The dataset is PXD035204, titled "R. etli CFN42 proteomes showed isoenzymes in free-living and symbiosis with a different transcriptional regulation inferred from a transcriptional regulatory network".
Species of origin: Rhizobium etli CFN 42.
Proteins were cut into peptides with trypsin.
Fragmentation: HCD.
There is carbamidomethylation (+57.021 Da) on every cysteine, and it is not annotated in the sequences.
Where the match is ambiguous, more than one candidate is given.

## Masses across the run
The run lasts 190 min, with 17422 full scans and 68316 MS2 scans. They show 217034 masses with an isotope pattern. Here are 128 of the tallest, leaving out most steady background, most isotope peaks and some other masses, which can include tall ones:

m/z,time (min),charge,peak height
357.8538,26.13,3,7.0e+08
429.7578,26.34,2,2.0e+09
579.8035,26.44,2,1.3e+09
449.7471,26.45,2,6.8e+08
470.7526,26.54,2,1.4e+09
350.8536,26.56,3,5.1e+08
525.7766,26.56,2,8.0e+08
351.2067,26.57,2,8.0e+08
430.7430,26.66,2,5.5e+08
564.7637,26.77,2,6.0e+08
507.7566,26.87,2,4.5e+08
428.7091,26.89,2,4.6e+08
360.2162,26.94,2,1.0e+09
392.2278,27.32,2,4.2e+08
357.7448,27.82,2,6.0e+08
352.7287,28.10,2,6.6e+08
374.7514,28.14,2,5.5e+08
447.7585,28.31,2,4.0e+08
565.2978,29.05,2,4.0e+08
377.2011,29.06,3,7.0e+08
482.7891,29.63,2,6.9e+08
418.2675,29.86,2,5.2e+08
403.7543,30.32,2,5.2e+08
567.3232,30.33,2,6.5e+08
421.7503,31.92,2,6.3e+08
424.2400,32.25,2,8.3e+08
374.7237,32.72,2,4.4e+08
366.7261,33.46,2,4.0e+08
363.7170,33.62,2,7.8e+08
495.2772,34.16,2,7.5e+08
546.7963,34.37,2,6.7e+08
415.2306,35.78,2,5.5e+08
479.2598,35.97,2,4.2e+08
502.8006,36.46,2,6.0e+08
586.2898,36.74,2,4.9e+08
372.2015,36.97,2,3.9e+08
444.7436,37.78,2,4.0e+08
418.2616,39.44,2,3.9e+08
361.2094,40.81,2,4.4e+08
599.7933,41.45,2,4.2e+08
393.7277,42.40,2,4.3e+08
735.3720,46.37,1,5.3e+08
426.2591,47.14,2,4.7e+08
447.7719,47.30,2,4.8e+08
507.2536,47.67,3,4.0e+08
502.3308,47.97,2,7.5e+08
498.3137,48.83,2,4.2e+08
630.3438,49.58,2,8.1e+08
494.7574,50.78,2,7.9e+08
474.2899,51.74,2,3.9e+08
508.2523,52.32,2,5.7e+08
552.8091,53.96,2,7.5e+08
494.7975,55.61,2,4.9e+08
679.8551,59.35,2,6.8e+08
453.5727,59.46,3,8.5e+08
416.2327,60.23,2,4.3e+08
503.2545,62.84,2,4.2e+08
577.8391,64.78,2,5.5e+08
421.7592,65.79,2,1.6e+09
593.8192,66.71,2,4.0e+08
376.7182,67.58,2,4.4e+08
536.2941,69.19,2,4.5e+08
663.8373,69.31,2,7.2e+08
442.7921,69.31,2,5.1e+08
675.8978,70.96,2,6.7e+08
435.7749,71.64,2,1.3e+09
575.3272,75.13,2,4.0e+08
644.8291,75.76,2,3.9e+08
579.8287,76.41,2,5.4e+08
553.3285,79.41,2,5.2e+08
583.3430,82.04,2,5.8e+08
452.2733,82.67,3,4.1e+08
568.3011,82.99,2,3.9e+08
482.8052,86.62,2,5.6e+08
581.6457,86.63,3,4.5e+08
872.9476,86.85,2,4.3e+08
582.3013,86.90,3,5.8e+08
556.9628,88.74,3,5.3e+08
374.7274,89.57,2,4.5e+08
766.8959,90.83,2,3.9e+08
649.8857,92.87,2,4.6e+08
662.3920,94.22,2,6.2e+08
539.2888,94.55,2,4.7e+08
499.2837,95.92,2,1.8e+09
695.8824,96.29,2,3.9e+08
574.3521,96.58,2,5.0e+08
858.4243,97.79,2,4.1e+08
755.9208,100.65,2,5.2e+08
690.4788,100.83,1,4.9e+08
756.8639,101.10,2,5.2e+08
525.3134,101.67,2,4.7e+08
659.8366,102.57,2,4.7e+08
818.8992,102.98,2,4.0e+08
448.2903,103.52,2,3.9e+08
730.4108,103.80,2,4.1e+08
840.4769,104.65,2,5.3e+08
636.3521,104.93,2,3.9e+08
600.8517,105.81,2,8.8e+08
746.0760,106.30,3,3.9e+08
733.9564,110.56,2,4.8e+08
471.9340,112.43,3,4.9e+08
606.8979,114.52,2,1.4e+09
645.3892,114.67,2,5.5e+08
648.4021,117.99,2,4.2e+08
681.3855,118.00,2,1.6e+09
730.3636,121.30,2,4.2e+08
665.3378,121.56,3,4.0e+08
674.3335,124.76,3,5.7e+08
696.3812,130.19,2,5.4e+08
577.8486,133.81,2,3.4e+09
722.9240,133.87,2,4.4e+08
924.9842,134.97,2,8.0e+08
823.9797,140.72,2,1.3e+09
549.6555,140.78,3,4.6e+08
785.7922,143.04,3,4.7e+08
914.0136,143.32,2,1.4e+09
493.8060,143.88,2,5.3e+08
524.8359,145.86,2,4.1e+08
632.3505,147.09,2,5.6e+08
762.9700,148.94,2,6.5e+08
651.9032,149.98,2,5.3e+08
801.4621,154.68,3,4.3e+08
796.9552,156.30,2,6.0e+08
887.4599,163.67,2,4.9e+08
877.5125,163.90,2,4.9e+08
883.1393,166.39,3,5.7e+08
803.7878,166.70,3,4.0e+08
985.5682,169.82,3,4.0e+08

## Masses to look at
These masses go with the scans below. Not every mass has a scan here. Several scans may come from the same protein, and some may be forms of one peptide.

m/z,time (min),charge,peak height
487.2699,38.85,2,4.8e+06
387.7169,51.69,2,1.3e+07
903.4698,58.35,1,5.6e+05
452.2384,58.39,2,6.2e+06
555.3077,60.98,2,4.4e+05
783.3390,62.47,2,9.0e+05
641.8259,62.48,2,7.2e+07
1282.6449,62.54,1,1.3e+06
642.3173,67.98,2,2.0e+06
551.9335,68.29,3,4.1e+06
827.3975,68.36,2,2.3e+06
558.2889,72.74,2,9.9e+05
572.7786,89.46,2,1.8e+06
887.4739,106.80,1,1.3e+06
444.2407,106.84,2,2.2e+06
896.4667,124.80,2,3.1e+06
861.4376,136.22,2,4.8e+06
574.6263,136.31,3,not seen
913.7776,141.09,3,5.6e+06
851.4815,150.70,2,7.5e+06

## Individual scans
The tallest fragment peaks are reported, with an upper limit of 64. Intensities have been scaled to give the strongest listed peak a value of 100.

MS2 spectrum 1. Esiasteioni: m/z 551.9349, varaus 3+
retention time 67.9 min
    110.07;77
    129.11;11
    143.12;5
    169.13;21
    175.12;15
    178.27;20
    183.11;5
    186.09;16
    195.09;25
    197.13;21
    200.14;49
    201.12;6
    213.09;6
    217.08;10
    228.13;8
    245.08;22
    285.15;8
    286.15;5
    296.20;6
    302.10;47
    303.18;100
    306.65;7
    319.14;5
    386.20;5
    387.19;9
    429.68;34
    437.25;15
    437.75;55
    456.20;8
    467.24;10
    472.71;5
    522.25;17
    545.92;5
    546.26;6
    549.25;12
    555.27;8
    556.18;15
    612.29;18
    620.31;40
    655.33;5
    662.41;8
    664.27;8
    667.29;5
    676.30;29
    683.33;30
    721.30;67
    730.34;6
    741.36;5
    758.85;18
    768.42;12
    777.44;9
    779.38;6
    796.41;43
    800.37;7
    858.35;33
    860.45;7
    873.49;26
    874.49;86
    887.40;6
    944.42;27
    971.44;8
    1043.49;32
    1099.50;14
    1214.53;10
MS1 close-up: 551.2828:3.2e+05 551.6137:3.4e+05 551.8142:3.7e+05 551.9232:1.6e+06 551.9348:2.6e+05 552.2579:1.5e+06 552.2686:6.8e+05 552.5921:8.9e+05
Assigned peaks:
m/z 175.12: y1 +R
m/z 555.27: y5
m/z 612.29: y6 +G
m/z 306.65: y6²⁺
m/z 800.37: y8 +ST
m/z 887.40: y9 +S
m/z 944.42: y10 +G
m/z 472.71: y10²⁺
m/z 1043.49: y11 +V
m/z 522.25: y11²⁺
m/z 620.31: y13²⁺ +PV
m/z 245.08: b2 +DE
m/z 302.10: b3 +G
m/z 217.08: a2
m/z 546.26: precursor-NH3³⁺
m/z 296.20: internal-PVV
m/z 110.07: H immonium
Sequence: DEGIPVVGSSTGGEHGR [0.99]
Further peaks fit a co-eluting peptide: HGFNVGALHGDMDQR/3 at m/z 551.92, with b2 195.09, y2 303.18, b4 456.20, y4 549.25, y5 664.27, b7 683.33, y6 721.30, b8 796.41, y7 858.35, y8 971.44, y10 1099.50

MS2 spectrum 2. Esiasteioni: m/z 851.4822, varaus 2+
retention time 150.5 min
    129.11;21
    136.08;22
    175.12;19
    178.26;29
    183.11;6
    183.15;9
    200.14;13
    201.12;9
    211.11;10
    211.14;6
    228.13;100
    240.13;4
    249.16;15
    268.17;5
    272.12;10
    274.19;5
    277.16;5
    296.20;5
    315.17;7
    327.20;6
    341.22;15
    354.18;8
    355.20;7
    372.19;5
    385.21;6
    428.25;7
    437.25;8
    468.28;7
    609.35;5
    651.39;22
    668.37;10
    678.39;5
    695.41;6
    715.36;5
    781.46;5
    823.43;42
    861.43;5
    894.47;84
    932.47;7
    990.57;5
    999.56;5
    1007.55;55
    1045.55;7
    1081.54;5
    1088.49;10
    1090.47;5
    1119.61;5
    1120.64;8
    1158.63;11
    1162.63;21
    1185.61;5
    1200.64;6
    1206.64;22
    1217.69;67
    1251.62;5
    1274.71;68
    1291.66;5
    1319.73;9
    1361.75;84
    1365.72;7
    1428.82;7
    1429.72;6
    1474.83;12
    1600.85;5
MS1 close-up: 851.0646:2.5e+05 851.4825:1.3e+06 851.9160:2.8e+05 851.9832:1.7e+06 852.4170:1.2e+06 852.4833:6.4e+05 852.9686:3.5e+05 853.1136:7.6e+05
Assigned peaks:
m/z 175.12: y1 +R
m/z 274.19: y2 +V
m/z 437.25: y3 +Y
m/z 651.39: y5 +TI
m/z 823.43: y7 +GD
m/z 894.47: y8 +A
m/z 1007.55: y9 +I
m/z 1120.64: y10 +I
m/z 1217.69: y11 +P
m/z 609.35: y11²⁺
m/z 1274.71: y12 +G
m/z 1361.75: y13 +S
m/z 1474.83: y14 +I
m/z 228.13: b2 +IN
m/z 341.22: b3 +I
m/z 428.25: b4 +S
m/z 695.41: b7 +GPI
m/z 211.11: b2-NH3
m/z 678.39: b7-NH3
m/z 200.14: a2
m/z 183.11: internal-IS-H2O
m/z 183.15: internal-PI-CO
m/z 201.12: internal-IS
m/z 211.14: internal-PI
m/z 249.16: internal-IY-CO
m/z 268.17: internal-GPI
m/z 277.16: internal-IY
m/z 315.17: internal-NIS
m/z 355.20: internal-ISGP
m/z 372.19: internal-NISG
m/z 136.08: Y immonium
Sequence: INISGPIIAGDTIYVR [0.99]

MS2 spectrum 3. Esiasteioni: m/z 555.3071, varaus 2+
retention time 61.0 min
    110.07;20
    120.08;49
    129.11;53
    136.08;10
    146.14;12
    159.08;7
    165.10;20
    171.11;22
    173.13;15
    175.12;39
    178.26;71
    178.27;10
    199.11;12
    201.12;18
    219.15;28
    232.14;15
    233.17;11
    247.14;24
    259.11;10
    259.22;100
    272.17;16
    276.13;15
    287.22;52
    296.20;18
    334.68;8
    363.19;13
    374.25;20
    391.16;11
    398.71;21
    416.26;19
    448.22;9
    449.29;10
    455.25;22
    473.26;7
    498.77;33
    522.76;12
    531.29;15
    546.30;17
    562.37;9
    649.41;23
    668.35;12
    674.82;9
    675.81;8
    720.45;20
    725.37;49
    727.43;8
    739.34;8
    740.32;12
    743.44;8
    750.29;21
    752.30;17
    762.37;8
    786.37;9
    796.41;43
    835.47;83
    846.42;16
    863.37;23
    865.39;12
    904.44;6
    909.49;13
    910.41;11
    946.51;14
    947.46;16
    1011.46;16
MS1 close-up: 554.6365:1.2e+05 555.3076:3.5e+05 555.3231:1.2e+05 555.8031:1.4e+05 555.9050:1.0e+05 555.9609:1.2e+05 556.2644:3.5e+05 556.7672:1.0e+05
Assigned peaks:
m/z 175.12: y1 +R
m/z 416.26: y4 +GLA
m/z 531.29: y5 +D
m/z 668.35: y6 +H
m/z 334.68: y6²⁺
m/z 725.37: y7 +G
m/z 363.19: y7²⁺
m/z 796.41: y8 +A
m/z 398.71: y8²⁺
m/z 909.49: y9 +L
m/z 455.25: y9²⁺
m/z 498.77: y10²⁺ +S
m/z 201.12: b2 +LS
m/z 296.20: b3-H2O
m/z 173.13: a2
m/z 110.07: H immonium
Sequence: LSLAGHDGLAR [0.99]

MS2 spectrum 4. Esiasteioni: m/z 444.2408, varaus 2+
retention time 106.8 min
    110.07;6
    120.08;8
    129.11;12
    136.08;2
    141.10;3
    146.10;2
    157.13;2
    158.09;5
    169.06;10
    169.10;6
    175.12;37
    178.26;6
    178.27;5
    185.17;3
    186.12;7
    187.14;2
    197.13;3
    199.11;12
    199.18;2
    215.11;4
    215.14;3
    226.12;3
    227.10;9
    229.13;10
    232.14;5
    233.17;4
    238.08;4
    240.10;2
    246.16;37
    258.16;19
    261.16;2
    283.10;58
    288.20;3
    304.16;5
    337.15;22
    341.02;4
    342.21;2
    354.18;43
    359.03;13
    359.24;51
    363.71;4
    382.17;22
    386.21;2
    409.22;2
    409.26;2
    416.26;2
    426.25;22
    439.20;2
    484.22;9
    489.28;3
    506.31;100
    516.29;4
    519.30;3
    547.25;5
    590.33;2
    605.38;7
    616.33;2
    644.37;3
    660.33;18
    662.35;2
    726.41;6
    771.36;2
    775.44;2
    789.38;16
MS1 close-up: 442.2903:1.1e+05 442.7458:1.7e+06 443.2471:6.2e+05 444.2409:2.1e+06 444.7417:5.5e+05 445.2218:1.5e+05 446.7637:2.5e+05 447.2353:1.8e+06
Assigned peaks:
m/z 175.12: y1 +R
m/z 246.16: y2 +A
m/z 359.24: y3 +I
m/z 506.31: y4 +F
m/z 605.38: y5 +V
m/z 169.06: b2 +(pyro)-QG
m/z 283.10: b3 +N
m/z 382.17: b4 +V
m/z 158.09: y1-NH3
m/z 229.13: y2-NH3
m/z 342.21: y3-NH3
m/z 489.28: y4-NH3
m/z 354.18: a4
m/z 233.17: internal-FI-CO
m/z 261.16: internal-FI
m/z 120.08: F immonium
Sequence: (pyro)-QGNVFIAR [0.99]

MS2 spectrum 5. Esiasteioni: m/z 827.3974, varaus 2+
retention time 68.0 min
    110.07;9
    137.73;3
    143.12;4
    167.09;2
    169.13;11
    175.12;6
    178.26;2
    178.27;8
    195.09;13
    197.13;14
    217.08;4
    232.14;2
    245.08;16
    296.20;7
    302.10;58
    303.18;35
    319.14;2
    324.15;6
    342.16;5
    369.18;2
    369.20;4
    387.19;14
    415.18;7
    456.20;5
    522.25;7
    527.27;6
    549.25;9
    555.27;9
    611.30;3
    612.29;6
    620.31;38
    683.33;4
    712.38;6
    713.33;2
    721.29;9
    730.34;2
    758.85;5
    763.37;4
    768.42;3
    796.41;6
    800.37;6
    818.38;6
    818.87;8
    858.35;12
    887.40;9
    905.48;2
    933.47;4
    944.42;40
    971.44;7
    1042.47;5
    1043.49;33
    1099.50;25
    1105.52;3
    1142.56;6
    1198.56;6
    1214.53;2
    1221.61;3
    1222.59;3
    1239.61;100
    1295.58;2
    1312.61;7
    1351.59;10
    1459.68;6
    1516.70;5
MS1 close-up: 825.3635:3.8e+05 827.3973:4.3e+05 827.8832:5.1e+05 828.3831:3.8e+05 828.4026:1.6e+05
The same neutral mass as scan 1, at another charge and at about the same time. Shared peaks include that scan's y5, y6, y8, y9, y10, y11, y11²⁺ and y13²⁺.
Assigned peaks:
m/z 175.12: y1 +R
m/z 232.14: y2 +G
m/z 369.20: y3 +H
m/z 555.27: y5 +GE
m/z 612.29: y6 +G
m/z 713.33: y7 +T
m/z 800.37: y8 +S
m/z 887.40: y9 +S
m/z 944.42: y10 +G
m/z 1043.49: y11 +V
m/z 522.25: y11²⁺
m/z 1142.56: y12 +V
m/z 1239.61: y13 +P
m/z 620.31: y13²⁺
m/z 245.08: b2 +DE
m/z 302.10: b3 +G
m/z 415.18: b4 +I
m/z 611.30: b6 +PV
m/z 1221.61: y13-H2O
m/z 1222.59: y13-NH3
m/z 217.08: a2
m/z 387.19: a4
m/z 169.13: internal-PV-CO
m/z 197.13: internal-PV
m/z 296.20: internal-PVV
m/z 110.07: H immonium
Sequence: DEGIPVVGSSTGGEHGR [0.99]
Further peaks fit a co-eluting peptide: HGFNVGALHGDMDQR/2 at m/z 827.38, with b2 195.09, y2 303.18, b3 342.16, b4 456.20, y4 549.25, b7 683.33, y6 721.29, b8 796.41, y7 858.35, b9 933.47, y8 971.44, y9 1042.47, y10 1099.50, b11 1105.52, y11 1198.56, y12 1312.61, b13 1351.59, y13 1459.68, y14 1516.70

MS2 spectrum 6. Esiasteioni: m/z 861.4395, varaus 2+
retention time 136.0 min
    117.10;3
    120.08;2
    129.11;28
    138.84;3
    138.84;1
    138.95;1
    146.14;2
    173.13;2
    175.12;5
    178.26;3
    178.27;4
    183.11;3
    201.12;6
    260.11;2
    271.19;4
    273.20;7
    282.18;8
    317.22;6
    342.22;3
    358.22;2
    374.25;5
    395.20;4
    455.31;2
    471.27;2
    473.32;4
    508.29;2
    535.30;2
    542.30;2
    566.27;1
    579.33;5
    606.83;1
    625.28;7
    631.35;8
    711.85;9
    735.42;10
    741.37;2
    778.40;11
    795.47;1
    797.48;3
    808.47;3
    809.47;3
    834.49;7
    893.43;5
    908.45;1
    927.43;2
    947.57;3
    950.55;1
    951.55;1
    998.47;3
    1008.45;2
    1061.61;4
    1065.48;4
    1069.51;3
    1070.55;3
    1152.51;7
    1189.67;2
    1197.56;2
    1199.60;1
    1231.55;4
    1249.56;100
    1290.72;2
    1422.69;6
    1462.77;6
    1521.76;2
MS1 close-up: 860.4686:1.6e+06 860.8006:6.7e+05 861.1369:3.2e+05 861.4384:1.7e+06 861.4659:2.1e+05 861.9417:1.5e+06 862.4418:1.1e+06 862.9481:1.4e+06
Assigned peaks:
m/z 175.12: y1 +R
m/z 395.20: y3 +GY
m/z 508.29: y4 +I
m/z 579.33: y5 +A
m/z 735.42: y7 +GV
m/z 834.49: y8 +V
m/z 947.57: y9 +L
m/z 1061.61: y10 +N
m/z 1189.67: y11 +Q
m/z 1290.72: y12 +T
m/z 1462.77: y14 +N(deam)G
m/z 260.11: b2 +VC
m/z 1197.56: b12-NH3
Sequence: VCN(deam)GTQNLVGVAIGYR [0.98]

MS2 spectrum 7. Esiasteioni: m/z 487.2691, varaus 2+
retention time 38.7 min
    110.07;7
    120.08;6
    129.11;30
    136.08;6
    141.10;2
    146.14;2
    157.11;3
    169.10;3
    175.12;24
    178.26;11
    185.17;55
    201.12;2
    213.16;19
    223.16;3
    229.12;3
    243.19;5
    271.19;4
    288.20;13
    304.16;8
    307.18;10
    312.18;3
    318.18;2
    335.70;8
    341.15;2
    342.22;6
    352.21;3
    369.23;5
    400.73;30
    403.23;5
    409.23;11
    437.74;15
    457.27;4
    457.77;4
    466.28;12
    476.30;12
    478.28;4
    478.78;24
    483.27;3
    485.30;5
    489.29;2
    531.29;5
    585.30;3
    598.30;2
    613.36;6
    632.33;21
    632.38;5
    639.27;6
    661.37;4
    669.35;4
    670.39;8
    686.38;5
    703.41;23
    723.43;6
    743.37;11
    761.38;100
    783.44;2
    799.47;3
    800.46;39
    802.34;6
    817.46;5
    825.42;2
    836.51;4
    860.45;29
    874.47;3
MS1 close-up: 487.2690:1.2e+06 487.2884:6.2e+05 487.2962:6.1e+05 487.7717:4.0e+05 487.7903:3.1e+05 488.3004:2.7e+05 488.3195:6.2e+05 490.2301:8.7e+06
Assigned peaks:
m/z 175.12: y1 +R
m/z 304.16: y2 +E
m/z 403.23: y3 +V
m/z 531.29: y4 +Q
m/z 761.38: y6 +ET
m/z 860.45: y7 +V
m/z 213.16: b2 +IV
m/z 157.11: y1-H2O
m/z 743.37: y6-H2O
m/z 185.17: a2
m/z 201.12: internal-VE-CO
m/z 229.12: internal-VE
Sequence: IVETQVER [0.99]

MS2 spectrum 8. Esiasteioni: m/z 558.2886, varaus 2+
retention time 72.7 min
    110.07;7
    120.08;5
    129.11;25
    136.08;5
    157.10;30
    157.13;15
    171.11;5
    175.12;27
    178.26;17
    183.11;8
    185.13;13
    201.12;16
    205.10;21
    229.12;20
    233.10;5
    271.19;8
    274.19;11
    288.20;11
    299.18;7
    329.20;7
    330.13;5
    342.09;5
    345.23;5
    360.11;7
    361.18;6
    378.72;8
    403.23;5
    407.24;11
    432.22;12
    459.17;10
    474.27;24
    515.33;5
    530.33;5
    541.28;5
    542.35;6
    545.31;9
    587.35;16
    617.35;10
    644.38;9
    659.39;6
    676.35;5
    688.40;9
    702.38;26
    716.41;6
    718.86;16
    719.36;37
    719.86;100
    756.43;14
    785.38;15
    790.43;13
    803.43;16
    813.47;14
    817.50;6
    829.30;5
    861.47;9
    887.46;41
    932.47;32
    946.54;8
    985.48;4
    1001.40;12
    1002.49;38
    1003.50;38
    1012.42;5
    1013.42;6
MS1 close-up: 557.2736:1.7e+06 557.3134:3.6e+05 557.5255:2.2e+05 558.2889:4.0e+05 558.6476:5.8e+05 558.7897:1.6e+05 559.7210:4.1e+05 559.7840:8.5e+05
Assigned peaks:
m/z 175.12: y1 +R
m/z 274.19: y2 +V
m/z 403.23: y3 +E
m/z 474.27: y4 +A
m/z 587.35: y5 +I
m/z 702.38: y6 +D
m/z 887.46: y8 +GQ
m/z 1002.49: y9 +D
m/z 229.12: b2 +ID
m/z 201.12: a2
m/z 1003.50: y9 isotope
Sequence: IDGQDIAEVR [0.99]
Further peaks fit a co-eluting peptide: IAEDGTEIIR/2 at m/z 558.80, with b2 185.13, y2 288.20, y4 530.33, y6 688.40, y7 803.43, y8 932.47

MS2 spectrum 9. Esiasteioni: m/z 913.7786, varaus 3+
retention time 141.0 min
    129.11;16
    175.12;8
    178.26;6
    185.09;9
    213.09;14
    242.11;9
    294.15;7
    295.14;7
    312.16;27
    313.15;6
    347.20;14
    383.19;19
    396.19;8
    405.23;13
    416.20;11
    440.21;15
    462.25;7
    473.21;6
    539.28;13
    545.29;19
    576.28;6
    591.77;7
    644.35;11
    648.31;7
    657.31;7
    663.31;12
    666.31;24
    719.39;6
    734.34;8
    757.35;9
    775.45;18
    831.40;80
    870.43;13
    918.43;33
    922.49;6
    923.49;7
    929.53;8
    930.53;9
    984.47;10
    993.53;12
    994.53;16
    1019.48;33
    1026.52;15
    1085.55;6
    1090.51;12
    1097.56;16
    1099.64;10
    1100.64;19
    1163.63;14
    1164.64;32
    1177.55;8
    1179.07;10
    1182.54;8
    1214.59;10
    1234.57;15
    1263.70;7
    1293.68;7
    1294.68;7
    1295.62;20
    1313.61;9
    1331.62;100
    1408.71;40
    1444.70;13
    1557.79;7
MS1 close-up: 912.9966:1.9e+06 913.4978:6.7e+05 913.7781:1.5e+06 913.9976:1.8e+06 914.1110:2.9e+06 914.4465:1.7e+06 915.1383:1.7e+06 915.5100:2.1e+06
Assigned peaks:
m/z 175.12: y1 +R
m/z 347.20: y3 +AT
m/z 576.28: y6 +GGD
m/z 663.31: y7 +S
m/z 734.34: y8 +A
m/z 831.40: y9 +P
m/z 416.20: y9²⁺
m/z 918.43: y10 +S
m/z 1019.48: y11 +T
m/z 1090.51: y12 +A
m/z 1177.55: y13 +S
m/z 1234.57: y14 +G
m/z 1331.62: y15 +P
m/z 666.31: y15²⁺
m/z 1444.70: y16 +L
m/z 1557.79: y17 +L
m/z 1179.07: y25²⁺
m/z 1214.59: y26²⁺ +A
m/z 213.09: b2 +DP
m/z 312.16: b3 +V
m/z 383.19: b4 +A
m/z 440.21: b5 +G
m/z 539.28: b6 +V
m/z 1182.54: b12
m/z 591.77: b12²⁺
m/z 1295.62: b13 +L
m/z 648.31: b13²⁺
m/z 1408.71: b14 +L
m/z 1313.61: y15-H2O
m/z 657.31: y15-H2O²⁺
m/z 294.15: b3-H2O
m/z 185.09: a2
m/z 242.11: internal-PGS
m/z 313.15: internal-PGSA
Sequence: DPVAGVGGMNHFLLPGSATSPASGGDATR [0.99]

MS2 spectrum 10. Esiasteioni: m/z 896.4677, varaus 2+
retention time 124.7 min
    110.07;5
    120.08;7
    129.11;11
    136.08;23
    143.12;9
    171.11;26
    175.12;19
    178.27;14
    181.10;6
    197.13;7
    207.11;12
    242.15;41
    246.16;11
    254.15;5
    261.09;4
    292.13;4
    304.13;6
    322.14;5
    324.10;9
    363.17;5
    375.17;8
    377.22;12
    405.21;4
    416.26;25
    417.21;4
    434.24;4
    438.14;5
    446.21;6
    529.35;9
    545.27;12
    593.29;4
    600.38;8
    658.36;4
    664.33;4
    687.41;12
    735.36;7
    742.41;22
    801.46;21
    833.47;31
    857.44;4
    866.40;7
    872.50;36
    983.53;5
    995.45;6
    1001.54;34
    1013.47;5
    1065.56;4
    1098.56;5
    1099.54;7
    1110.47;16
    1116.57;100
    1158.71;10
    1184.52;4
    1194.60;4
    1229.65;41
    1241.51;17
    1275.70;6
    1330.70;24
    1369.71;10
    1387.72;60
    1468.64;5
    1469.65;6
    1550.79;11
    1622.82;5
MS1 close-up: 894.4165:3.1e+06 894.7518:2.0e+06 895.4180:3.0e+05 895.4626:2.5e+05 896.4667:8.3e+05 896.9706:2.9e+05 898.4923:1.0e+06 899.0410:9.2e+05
Assigned peaks:
m/z 175.12: y1 +R
m/z 246.16: y2 +A
m/z 416.26: y4 +GL
m/z 529.35: y5 +I
m/z 600.38: y6 +A
m/z 687.41: y7 +S
m/z 801.46: y8 +N
m/z 872.50: y9 +A
m/z 1001.54: y10 +E
m/z 1116.57: y11 +D
m/z 1229.65: y12 +I
m/z 1330.70: y13 +T
m/z 1387.72: y14 +G
m/z 1550.79: y15 +Y
m/z 171.11: b2 +VA
m/z 242.15: b3 +A
m/z 405.21: b4 +Y
m/z 983.53: y10-H2O
m/z 1098.56: y11-H2O
m/z 1099.54: y11-NH3
m/z 1369.71: y14-H2O
m/z 545.27: b6-H2O
m/z 658.36: b7-H2O
m/z 143.12: a2
m/z 377.22: a4
m/z 292.13: internal-AYG
m/z 304.13: internal-YGT-H2O
m/z 322.14: internal-YGT
m/z 363.17: internal-AAYG
m/z 136.08: Y immonium
Sequence: VAAYGTIDEANSAIGLAR [0.99]

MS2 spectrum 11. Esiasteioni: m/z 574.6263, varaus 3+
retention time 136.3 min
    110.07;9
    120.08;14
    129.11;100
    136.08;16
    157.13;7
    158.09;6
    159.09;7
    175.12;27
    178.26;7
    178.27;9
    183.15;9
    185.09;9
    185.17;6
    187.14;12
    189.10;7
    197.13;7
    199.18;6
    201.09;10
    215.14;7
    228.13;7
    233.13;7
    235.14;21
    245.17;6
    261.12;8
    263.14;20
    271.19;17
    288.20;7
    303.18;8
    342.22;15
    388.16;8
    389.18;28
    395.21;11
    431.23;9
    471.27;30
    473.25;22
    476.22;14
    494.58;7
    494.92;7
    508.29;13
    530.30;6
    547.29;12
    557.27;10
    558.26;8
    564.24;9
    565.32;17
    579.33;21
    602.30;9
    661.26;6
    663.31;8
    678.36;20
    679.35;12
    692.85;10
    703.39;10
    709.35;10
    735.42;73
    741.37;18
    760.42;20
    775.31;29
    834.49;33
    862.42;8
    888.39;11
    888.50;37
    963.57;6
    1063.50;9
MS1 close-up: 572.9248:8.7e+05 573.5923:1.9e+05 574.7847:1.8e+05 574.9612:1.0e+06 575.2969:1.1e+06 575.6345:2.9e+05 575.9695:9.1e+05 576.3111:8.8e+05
Same neutral mass as scan 6, at another charge and at about the same time. The peaks in common include that scan's y1, y3, y4, y5, y7 and y8.
Assigned peaks:
m/z 175.12: y1 +R
m/z 395.21: y3 +GY
m/z 508.29: y4 +I
m/z 579.33: y5 +A
m/z 735.42: y7 +GV
m/z 834.49: y8 +V
m/z 661.26: b6
m/z 775.31: b7 +N
m/z 888.39: b8 +L
m/z 158.09: y1-NH3
m/z 228.13: internal-GVA
m/z 136.08: Y immonium
Sequence: VCN(deam)GTQNLVGVAIGYR [0.85]; else VCNGTQ(deam)NLVGVAIGYR [0.10]

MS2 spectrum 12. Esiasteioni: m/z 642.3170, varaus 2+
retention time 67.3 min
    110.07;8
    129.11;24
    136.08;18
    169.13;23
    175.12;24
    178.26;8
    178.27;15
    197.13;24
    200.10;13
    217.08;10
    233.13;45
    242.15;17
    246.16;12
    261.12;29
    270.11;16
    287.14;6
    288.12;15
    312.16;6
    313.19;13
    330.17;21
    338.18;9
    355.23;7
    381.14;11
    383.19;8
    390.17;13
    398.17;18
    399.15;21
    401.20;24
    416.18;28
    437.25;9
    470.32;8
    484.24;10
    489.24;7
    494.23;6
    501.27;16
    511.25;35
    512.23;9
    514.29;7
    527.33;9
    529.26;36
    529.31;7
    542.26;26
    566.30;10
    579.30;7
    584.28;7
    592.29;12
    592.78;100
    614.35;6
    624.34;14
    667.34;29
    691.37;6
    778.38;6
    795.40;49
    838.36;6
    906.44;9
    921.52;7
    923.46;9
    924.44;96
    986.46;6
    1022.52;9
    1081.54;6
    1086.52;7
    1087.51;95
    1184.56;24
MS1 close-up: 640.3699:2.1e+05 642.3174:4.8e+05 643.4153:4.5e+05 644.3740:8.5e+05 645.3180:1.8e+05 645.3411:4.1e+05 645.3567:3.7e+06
Assigned peaks:
m/z 175.12: y1 +R
m/z 338.18: y2 +Y
m/z 437.25: y3 +V
m/z 566.30: y4 +E
m/z 667.34: y5 +T
m/z 795.40: y6 +Q
m/z 924.44: y7 +Q(deam)
m/z 1087.51: y8 +Y
m/z 1184.56: y9 +P
m/z 592.78: y9²⁺
m/z 197.13: b2 +VP
m/z 489.24: b4 +YQ(deam)
m/z 778.38: y6-NH3
m/z 906.44: y7-H2O
m/z 169.13: a2
m/z 233.13: internal-PY-CO
m/z 261.12: internal-PY
m/z 312.16: internal-TEV-H2O
m/z 330.17: internal-TEV
m/z 390.17: internal-PYQ(deam)
m/z 136.08: Y immonium
Sequence: VPYQ(deam)QTEVYR [0.99]

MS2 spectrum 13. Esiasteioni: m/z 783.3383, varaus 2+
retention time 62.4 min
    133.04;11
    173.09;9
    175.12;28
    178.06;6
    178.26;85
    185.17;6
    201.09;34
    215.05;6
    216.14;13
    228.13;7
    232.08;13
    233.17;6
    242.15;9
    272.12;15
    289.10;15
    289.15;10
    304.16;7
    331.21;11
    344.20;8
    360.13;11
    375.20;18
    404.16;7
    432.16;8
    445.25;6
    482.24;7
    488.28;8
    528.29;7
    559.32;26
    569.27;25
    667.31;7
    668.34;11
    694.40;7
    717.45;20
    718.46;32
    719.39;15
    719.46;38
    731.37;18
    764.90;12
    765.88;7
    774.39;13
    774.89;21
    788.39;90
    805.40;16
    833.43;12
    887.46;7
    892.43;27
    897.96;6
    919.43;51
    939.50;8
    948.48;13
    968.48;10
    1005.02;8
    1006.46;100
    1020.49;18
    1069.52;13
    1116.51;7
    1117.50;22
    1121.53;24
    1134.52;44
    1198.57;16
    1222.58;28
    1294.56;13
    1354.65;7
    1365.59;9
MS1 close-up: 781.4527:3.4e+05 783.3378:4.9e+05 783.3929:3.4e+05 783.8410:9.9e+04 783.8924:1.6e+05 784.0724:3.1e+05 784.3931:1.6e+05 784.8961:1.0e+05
Assigned peaks:
m/z 175.12: y1 +R
m/z 304.16: y2 +E
m/z 375.20: y3 +A
m/z 488.28: y4 +L
m/z 559.32: y5 +A
m/z 731.37: y7 +GD
m/z 788.39: y8 +G
m/z 919.43: y9 +M
m/z 1006.46: y10 +S
m/z 1134.52: y11 +Q
m/z 1294.56: y12 +C
m/z 1365.59: y13 +A
m/z 201.09: b2 +AE
m/z 272.12: b3 +A
m/z 432.16: b4 +C
m/z 1116.51: y11-H2O
m/z 1117.50: y11-NH3
m/z 173.09: a2
m/z 404.16: a4
m/z 232.08: internal-AC
m/z 289.10: internal-CQ
m/z 360.13: internal-ACQ
m/z 133.04: C(cam) immonium
Sequence: AEACQSMGGDALAER [0.99]
Further peaks fit a co-eluting peptide: IVGVETGGCPHTAIR/2 at m/z 783.91, with y6 694.40, y9 968.48, y10 1069.52, y11 1198.57, y13 1354.65

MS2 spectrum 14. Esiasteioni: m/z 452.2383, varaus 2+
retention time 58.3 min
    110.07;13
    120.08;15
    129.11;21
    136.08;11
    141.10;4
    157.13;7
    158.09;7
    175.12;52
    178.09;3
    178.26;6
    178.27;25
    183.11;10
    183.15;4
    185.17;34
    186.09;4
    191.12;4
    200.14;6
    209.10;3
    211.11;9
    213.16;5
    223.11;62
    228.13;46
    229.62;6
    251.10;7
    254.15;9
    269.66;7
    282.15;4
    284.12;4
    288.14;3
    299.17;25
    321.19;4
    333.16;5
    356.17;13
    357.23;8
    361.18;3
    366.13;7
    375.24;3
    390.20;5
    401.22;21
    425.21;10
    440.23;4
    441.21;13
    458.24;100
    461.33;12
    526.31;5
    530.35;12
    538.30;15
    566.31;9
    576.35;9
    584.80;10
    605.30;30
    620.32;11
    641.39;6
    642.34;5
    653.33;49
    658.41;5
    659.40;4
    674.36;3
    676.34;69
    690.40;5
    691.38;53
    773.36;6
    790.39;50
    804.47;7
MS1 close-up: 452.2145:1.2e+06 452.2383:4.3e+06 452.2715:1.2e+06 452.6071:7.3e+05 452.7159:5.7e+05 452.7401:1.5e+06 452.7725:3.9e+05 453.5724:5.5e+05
Assigned peaks:
m/z 175.12: y1 +R
m/z 361.18: y3 +AD
m/z 458.24: y4 +P
m/z 229.62: y4²⁺
m/z 605.30: y5 +F
m/z 676.34: y6 +A
m/z 790.39: y7 +N
m/z 228.13: b2 +IN
m/z 299.17: b3 +A
m/z 158.09: y1-NH3
m/z 440.23: y4-H2O
m/z 441.21: y4-NH3
m/z 773.36: y7-NH3
m/z 211.11: b2-NH3
m/z 282.15: b3-NH3
m/z 200.14: a2
m/z 186.09: internal-NA
m/z 284.12: internal-PAD
m/z 333.16: internal-NAF
m/z 120.08: F immonium
Sequence: INAFPADR [0.99]

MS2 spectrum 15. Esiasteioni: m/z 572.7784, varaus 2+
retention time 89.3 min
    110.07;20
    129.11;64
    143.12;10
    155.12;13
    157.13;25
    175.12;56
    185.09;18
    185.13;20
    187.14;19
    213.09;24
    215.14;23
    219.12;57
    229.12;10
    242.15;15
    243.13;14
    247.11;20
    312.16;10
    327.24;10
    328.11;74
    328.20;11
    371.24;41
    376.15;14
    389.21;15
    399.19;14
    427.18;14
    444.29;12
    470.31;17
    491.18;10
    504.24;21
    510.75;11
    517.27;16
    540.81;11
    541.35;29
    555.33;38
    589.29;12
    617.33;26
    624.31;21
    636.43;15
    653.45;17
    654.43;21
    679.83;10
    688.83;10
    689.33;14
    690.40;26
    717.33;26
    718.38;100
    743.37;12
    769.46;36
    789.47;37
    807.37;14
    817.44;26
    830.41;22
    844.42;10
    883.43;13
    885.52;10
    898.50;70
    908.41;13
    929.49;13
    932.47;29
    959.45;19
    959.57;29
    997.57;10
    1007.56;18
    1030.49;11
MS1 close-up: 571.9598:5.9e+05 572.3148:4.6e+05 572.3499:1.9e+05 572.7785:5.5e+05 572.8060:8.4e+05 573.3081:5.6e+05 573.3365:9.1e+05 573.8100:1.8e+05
Assigned peaks:
m/z 175.12: y1 +R
m/z 389.21: y3 +VD
m/z 504.24: y4 +D
m/z 617.33: y5 +I
m/z 718.38: y6 +T
m/z 817.44: y7 +V
m/z 932.47: y8 +D
m/z 213.09: b2 +DP
m/z 328.11: b3 +D
m/z 427.18: b4 +V
m/z 185.09: a2
m/z 399.19: a4
m/z 312.16: internal-PDV
Sequence: DPDVTIDVDR [0.99]
Further peaks fit a co-eluting peptide: M(ox)VEDLAVPVR/2 at m/z 572.81, with b2 247.11, y3 371.24, b3 376.15, y4 470.31, b4 491.18, y5 541.35, y6 654.43, y7 769.46, y8 898.50, y9 997.57

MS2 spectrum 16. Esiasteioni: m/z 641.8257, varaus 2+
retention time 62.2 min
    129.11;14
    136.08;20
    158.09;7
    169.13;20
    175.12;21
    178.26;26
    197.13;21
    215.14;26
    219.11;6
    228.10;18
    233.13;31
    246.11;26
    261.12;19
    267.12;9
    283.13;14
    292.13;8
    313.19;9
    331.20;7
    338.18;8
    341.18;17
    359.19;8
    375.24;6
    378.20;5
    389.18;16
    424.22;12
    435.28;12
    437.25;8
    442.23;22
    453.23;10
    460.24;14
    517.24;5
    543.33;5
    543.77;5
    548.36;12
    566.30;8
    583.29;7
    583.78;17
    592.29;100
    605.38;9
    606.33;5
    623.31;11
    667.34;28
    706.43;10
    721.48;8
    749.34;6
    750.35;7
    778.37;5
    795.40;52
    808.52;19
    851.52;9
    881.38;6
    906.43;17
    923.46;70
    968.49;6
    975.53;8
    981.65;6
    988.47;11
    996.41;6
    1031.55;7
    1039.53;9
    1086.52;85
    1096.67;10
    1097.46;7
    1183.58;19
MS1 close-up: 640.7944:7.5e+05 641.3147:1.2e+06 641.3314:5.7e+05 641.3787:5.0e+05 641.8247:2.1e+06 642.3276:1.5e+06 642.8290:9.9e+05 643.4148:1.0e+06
Compared with scan 12, this peptide measures about 0.98 Da lighter. Shared peaks include scan 12's b2, y1, y2, y3, y4, y5 and y6. Moved by the same mass, divided by the ion's charge: scan 12's y7 to 923.46, y8 to 1086.52, y9 to 1183.58, y9²⁺ to 592.29.
Assigned peaks:
m/z 175.12: y1 +R
m/z 338.18: y2 +Y
m/z 437.25: y3 +V
m/z 566.30: y4 +E
m/z 667.34: y5 +T
m/z 795.40: y6 +Q
m/z 923.46: y7 +Q
m/z 1086.52: y8 +Y
m/z 543.77: y8²⁺
m/z 1183.58: y9 +P
m/z 592.29: y9²⁺
m/z 197.13: b2 +VP
m/z 158.09: y1-NH3
m/z 778.37: y6-NH3
m/z 906.43: y7-NH3
m/z 453.23: y7-H2O²⁺
m/z 583.29: y9-H2O²⁺
m/z 583.78: y9-NH3²⁺
m/z 169.13: a2
m/z 233.13: internal-PY-CO
m/z 261.12: internal-PY
m/z 292.13: internal-YQ
m/z 389.18: internal-PYQ
m/z 517.24: internal-PYQQ
m/z 136.08: Y immonium
Sequence: VPYQQTEVYR [0.99]

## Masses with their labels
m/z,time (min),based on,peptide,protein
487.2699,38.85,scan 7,IVETQVER,Corrinoid adenosyltransferase (Q2K3P8)
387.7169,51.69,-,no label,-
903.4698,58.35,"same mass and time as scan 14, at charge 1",INAFPADR,Hypothetical conserved protein (Q2K8X1)
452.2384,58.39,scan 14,INAFPADR,Hypothetical conserved protein (Q2K8X1)
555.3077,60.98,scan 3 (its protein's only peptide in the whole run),LSLAGHDGLAR,Peptidase protein (Q2KDP0) (rests on one peptide)
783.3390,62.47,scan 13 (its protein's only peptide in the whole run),AEACQSMGGDALAER,fdsG (rests on one peptide)
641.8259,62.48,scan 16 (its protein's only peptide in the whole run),VPYQQTEVYR,Hypothetical conserved protein (Q2KDG0) (rests on one peptide)
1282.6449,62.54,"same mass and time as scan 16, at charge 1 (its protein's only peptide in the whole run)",VPYQQTEVYR,Hypothetical conserved protein (Q2KDG0) (rests on one peptide)
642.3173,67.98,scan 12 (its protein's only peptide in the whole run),VPYQ(deam)QTEVYR,Hypothetical conserved protein (Q2KDG0) (rests on one peptide)
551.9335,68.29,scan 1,DEGIPVVGSSTGGEHGR,cheD
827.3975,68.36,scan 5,DEGIPVVGSSTGGEHGR,cheD
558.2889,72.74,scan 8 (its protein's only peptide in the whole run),IDGQDIAEVR,"Probable saccharide ABC transporter, ATP-binding protein (Q2K8M4) (rests on one peptide)"
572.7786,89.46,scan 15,DPDVTIDVDR,Probable polysaccharide export system protein (Q2K9X3)
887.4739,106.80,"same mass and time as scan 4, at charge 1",(pyro)-QGNVFIAR,Hypothetical conserved protein (Q2K8X1)
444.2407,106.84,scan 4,(pyro)-QGNVFIAR,Hypothetical conserved protein (Q2K8X1)
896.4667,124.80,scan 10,VAAYGTIDEANSAIGLAR,Corrinoid adenosyltransferase (Q2K3P8)
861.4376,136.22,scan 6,VCN(deam)GTQNLVGVAIGYR,Hypothetical conserved membrane protein (Q2K4D7)
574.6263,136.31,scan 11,VCN(deam)GTQNLVGVAIGYR (site uncertain),Hypothetical conserved membrane protein (Q2K4D7)
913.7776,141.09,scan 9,DPVAGVGGMNHFLLPGSATSPASGGDATR,cheD
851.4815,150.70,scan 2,INISGPIIAGDTIYVR,Probable polysaccharide export system protein (Q2K9X3)

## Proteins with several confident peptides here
- Scans 1, 5 and 9: 2 peptides of Probable chemoreceptor glutamine deamidase CheD (cheD, Q2KCH6). These scans cover residues 41-69 and 123-139 of its 184 residues.
- Scans 2 and 15: 2 peptides of Probable polysaccharide export system protein (RHE_CH01561, Q2K9X3). These scans cover residues 105-114 and 172-187 of its 191 residues.
- Scans 4 and 14: 2 peptides of Hypothetical conserved protein (RHE_CH01929, Q2K8X1). These scans cover residues 75-82 and 162-169 of its 298 residues.
- Scans 7 and 10: 2 peptides of Corrinoid adenosyltransferase (RHE_CH03790, Q2K3P8). These scans cover residues 32-49 and 92-99 of its 192 residues.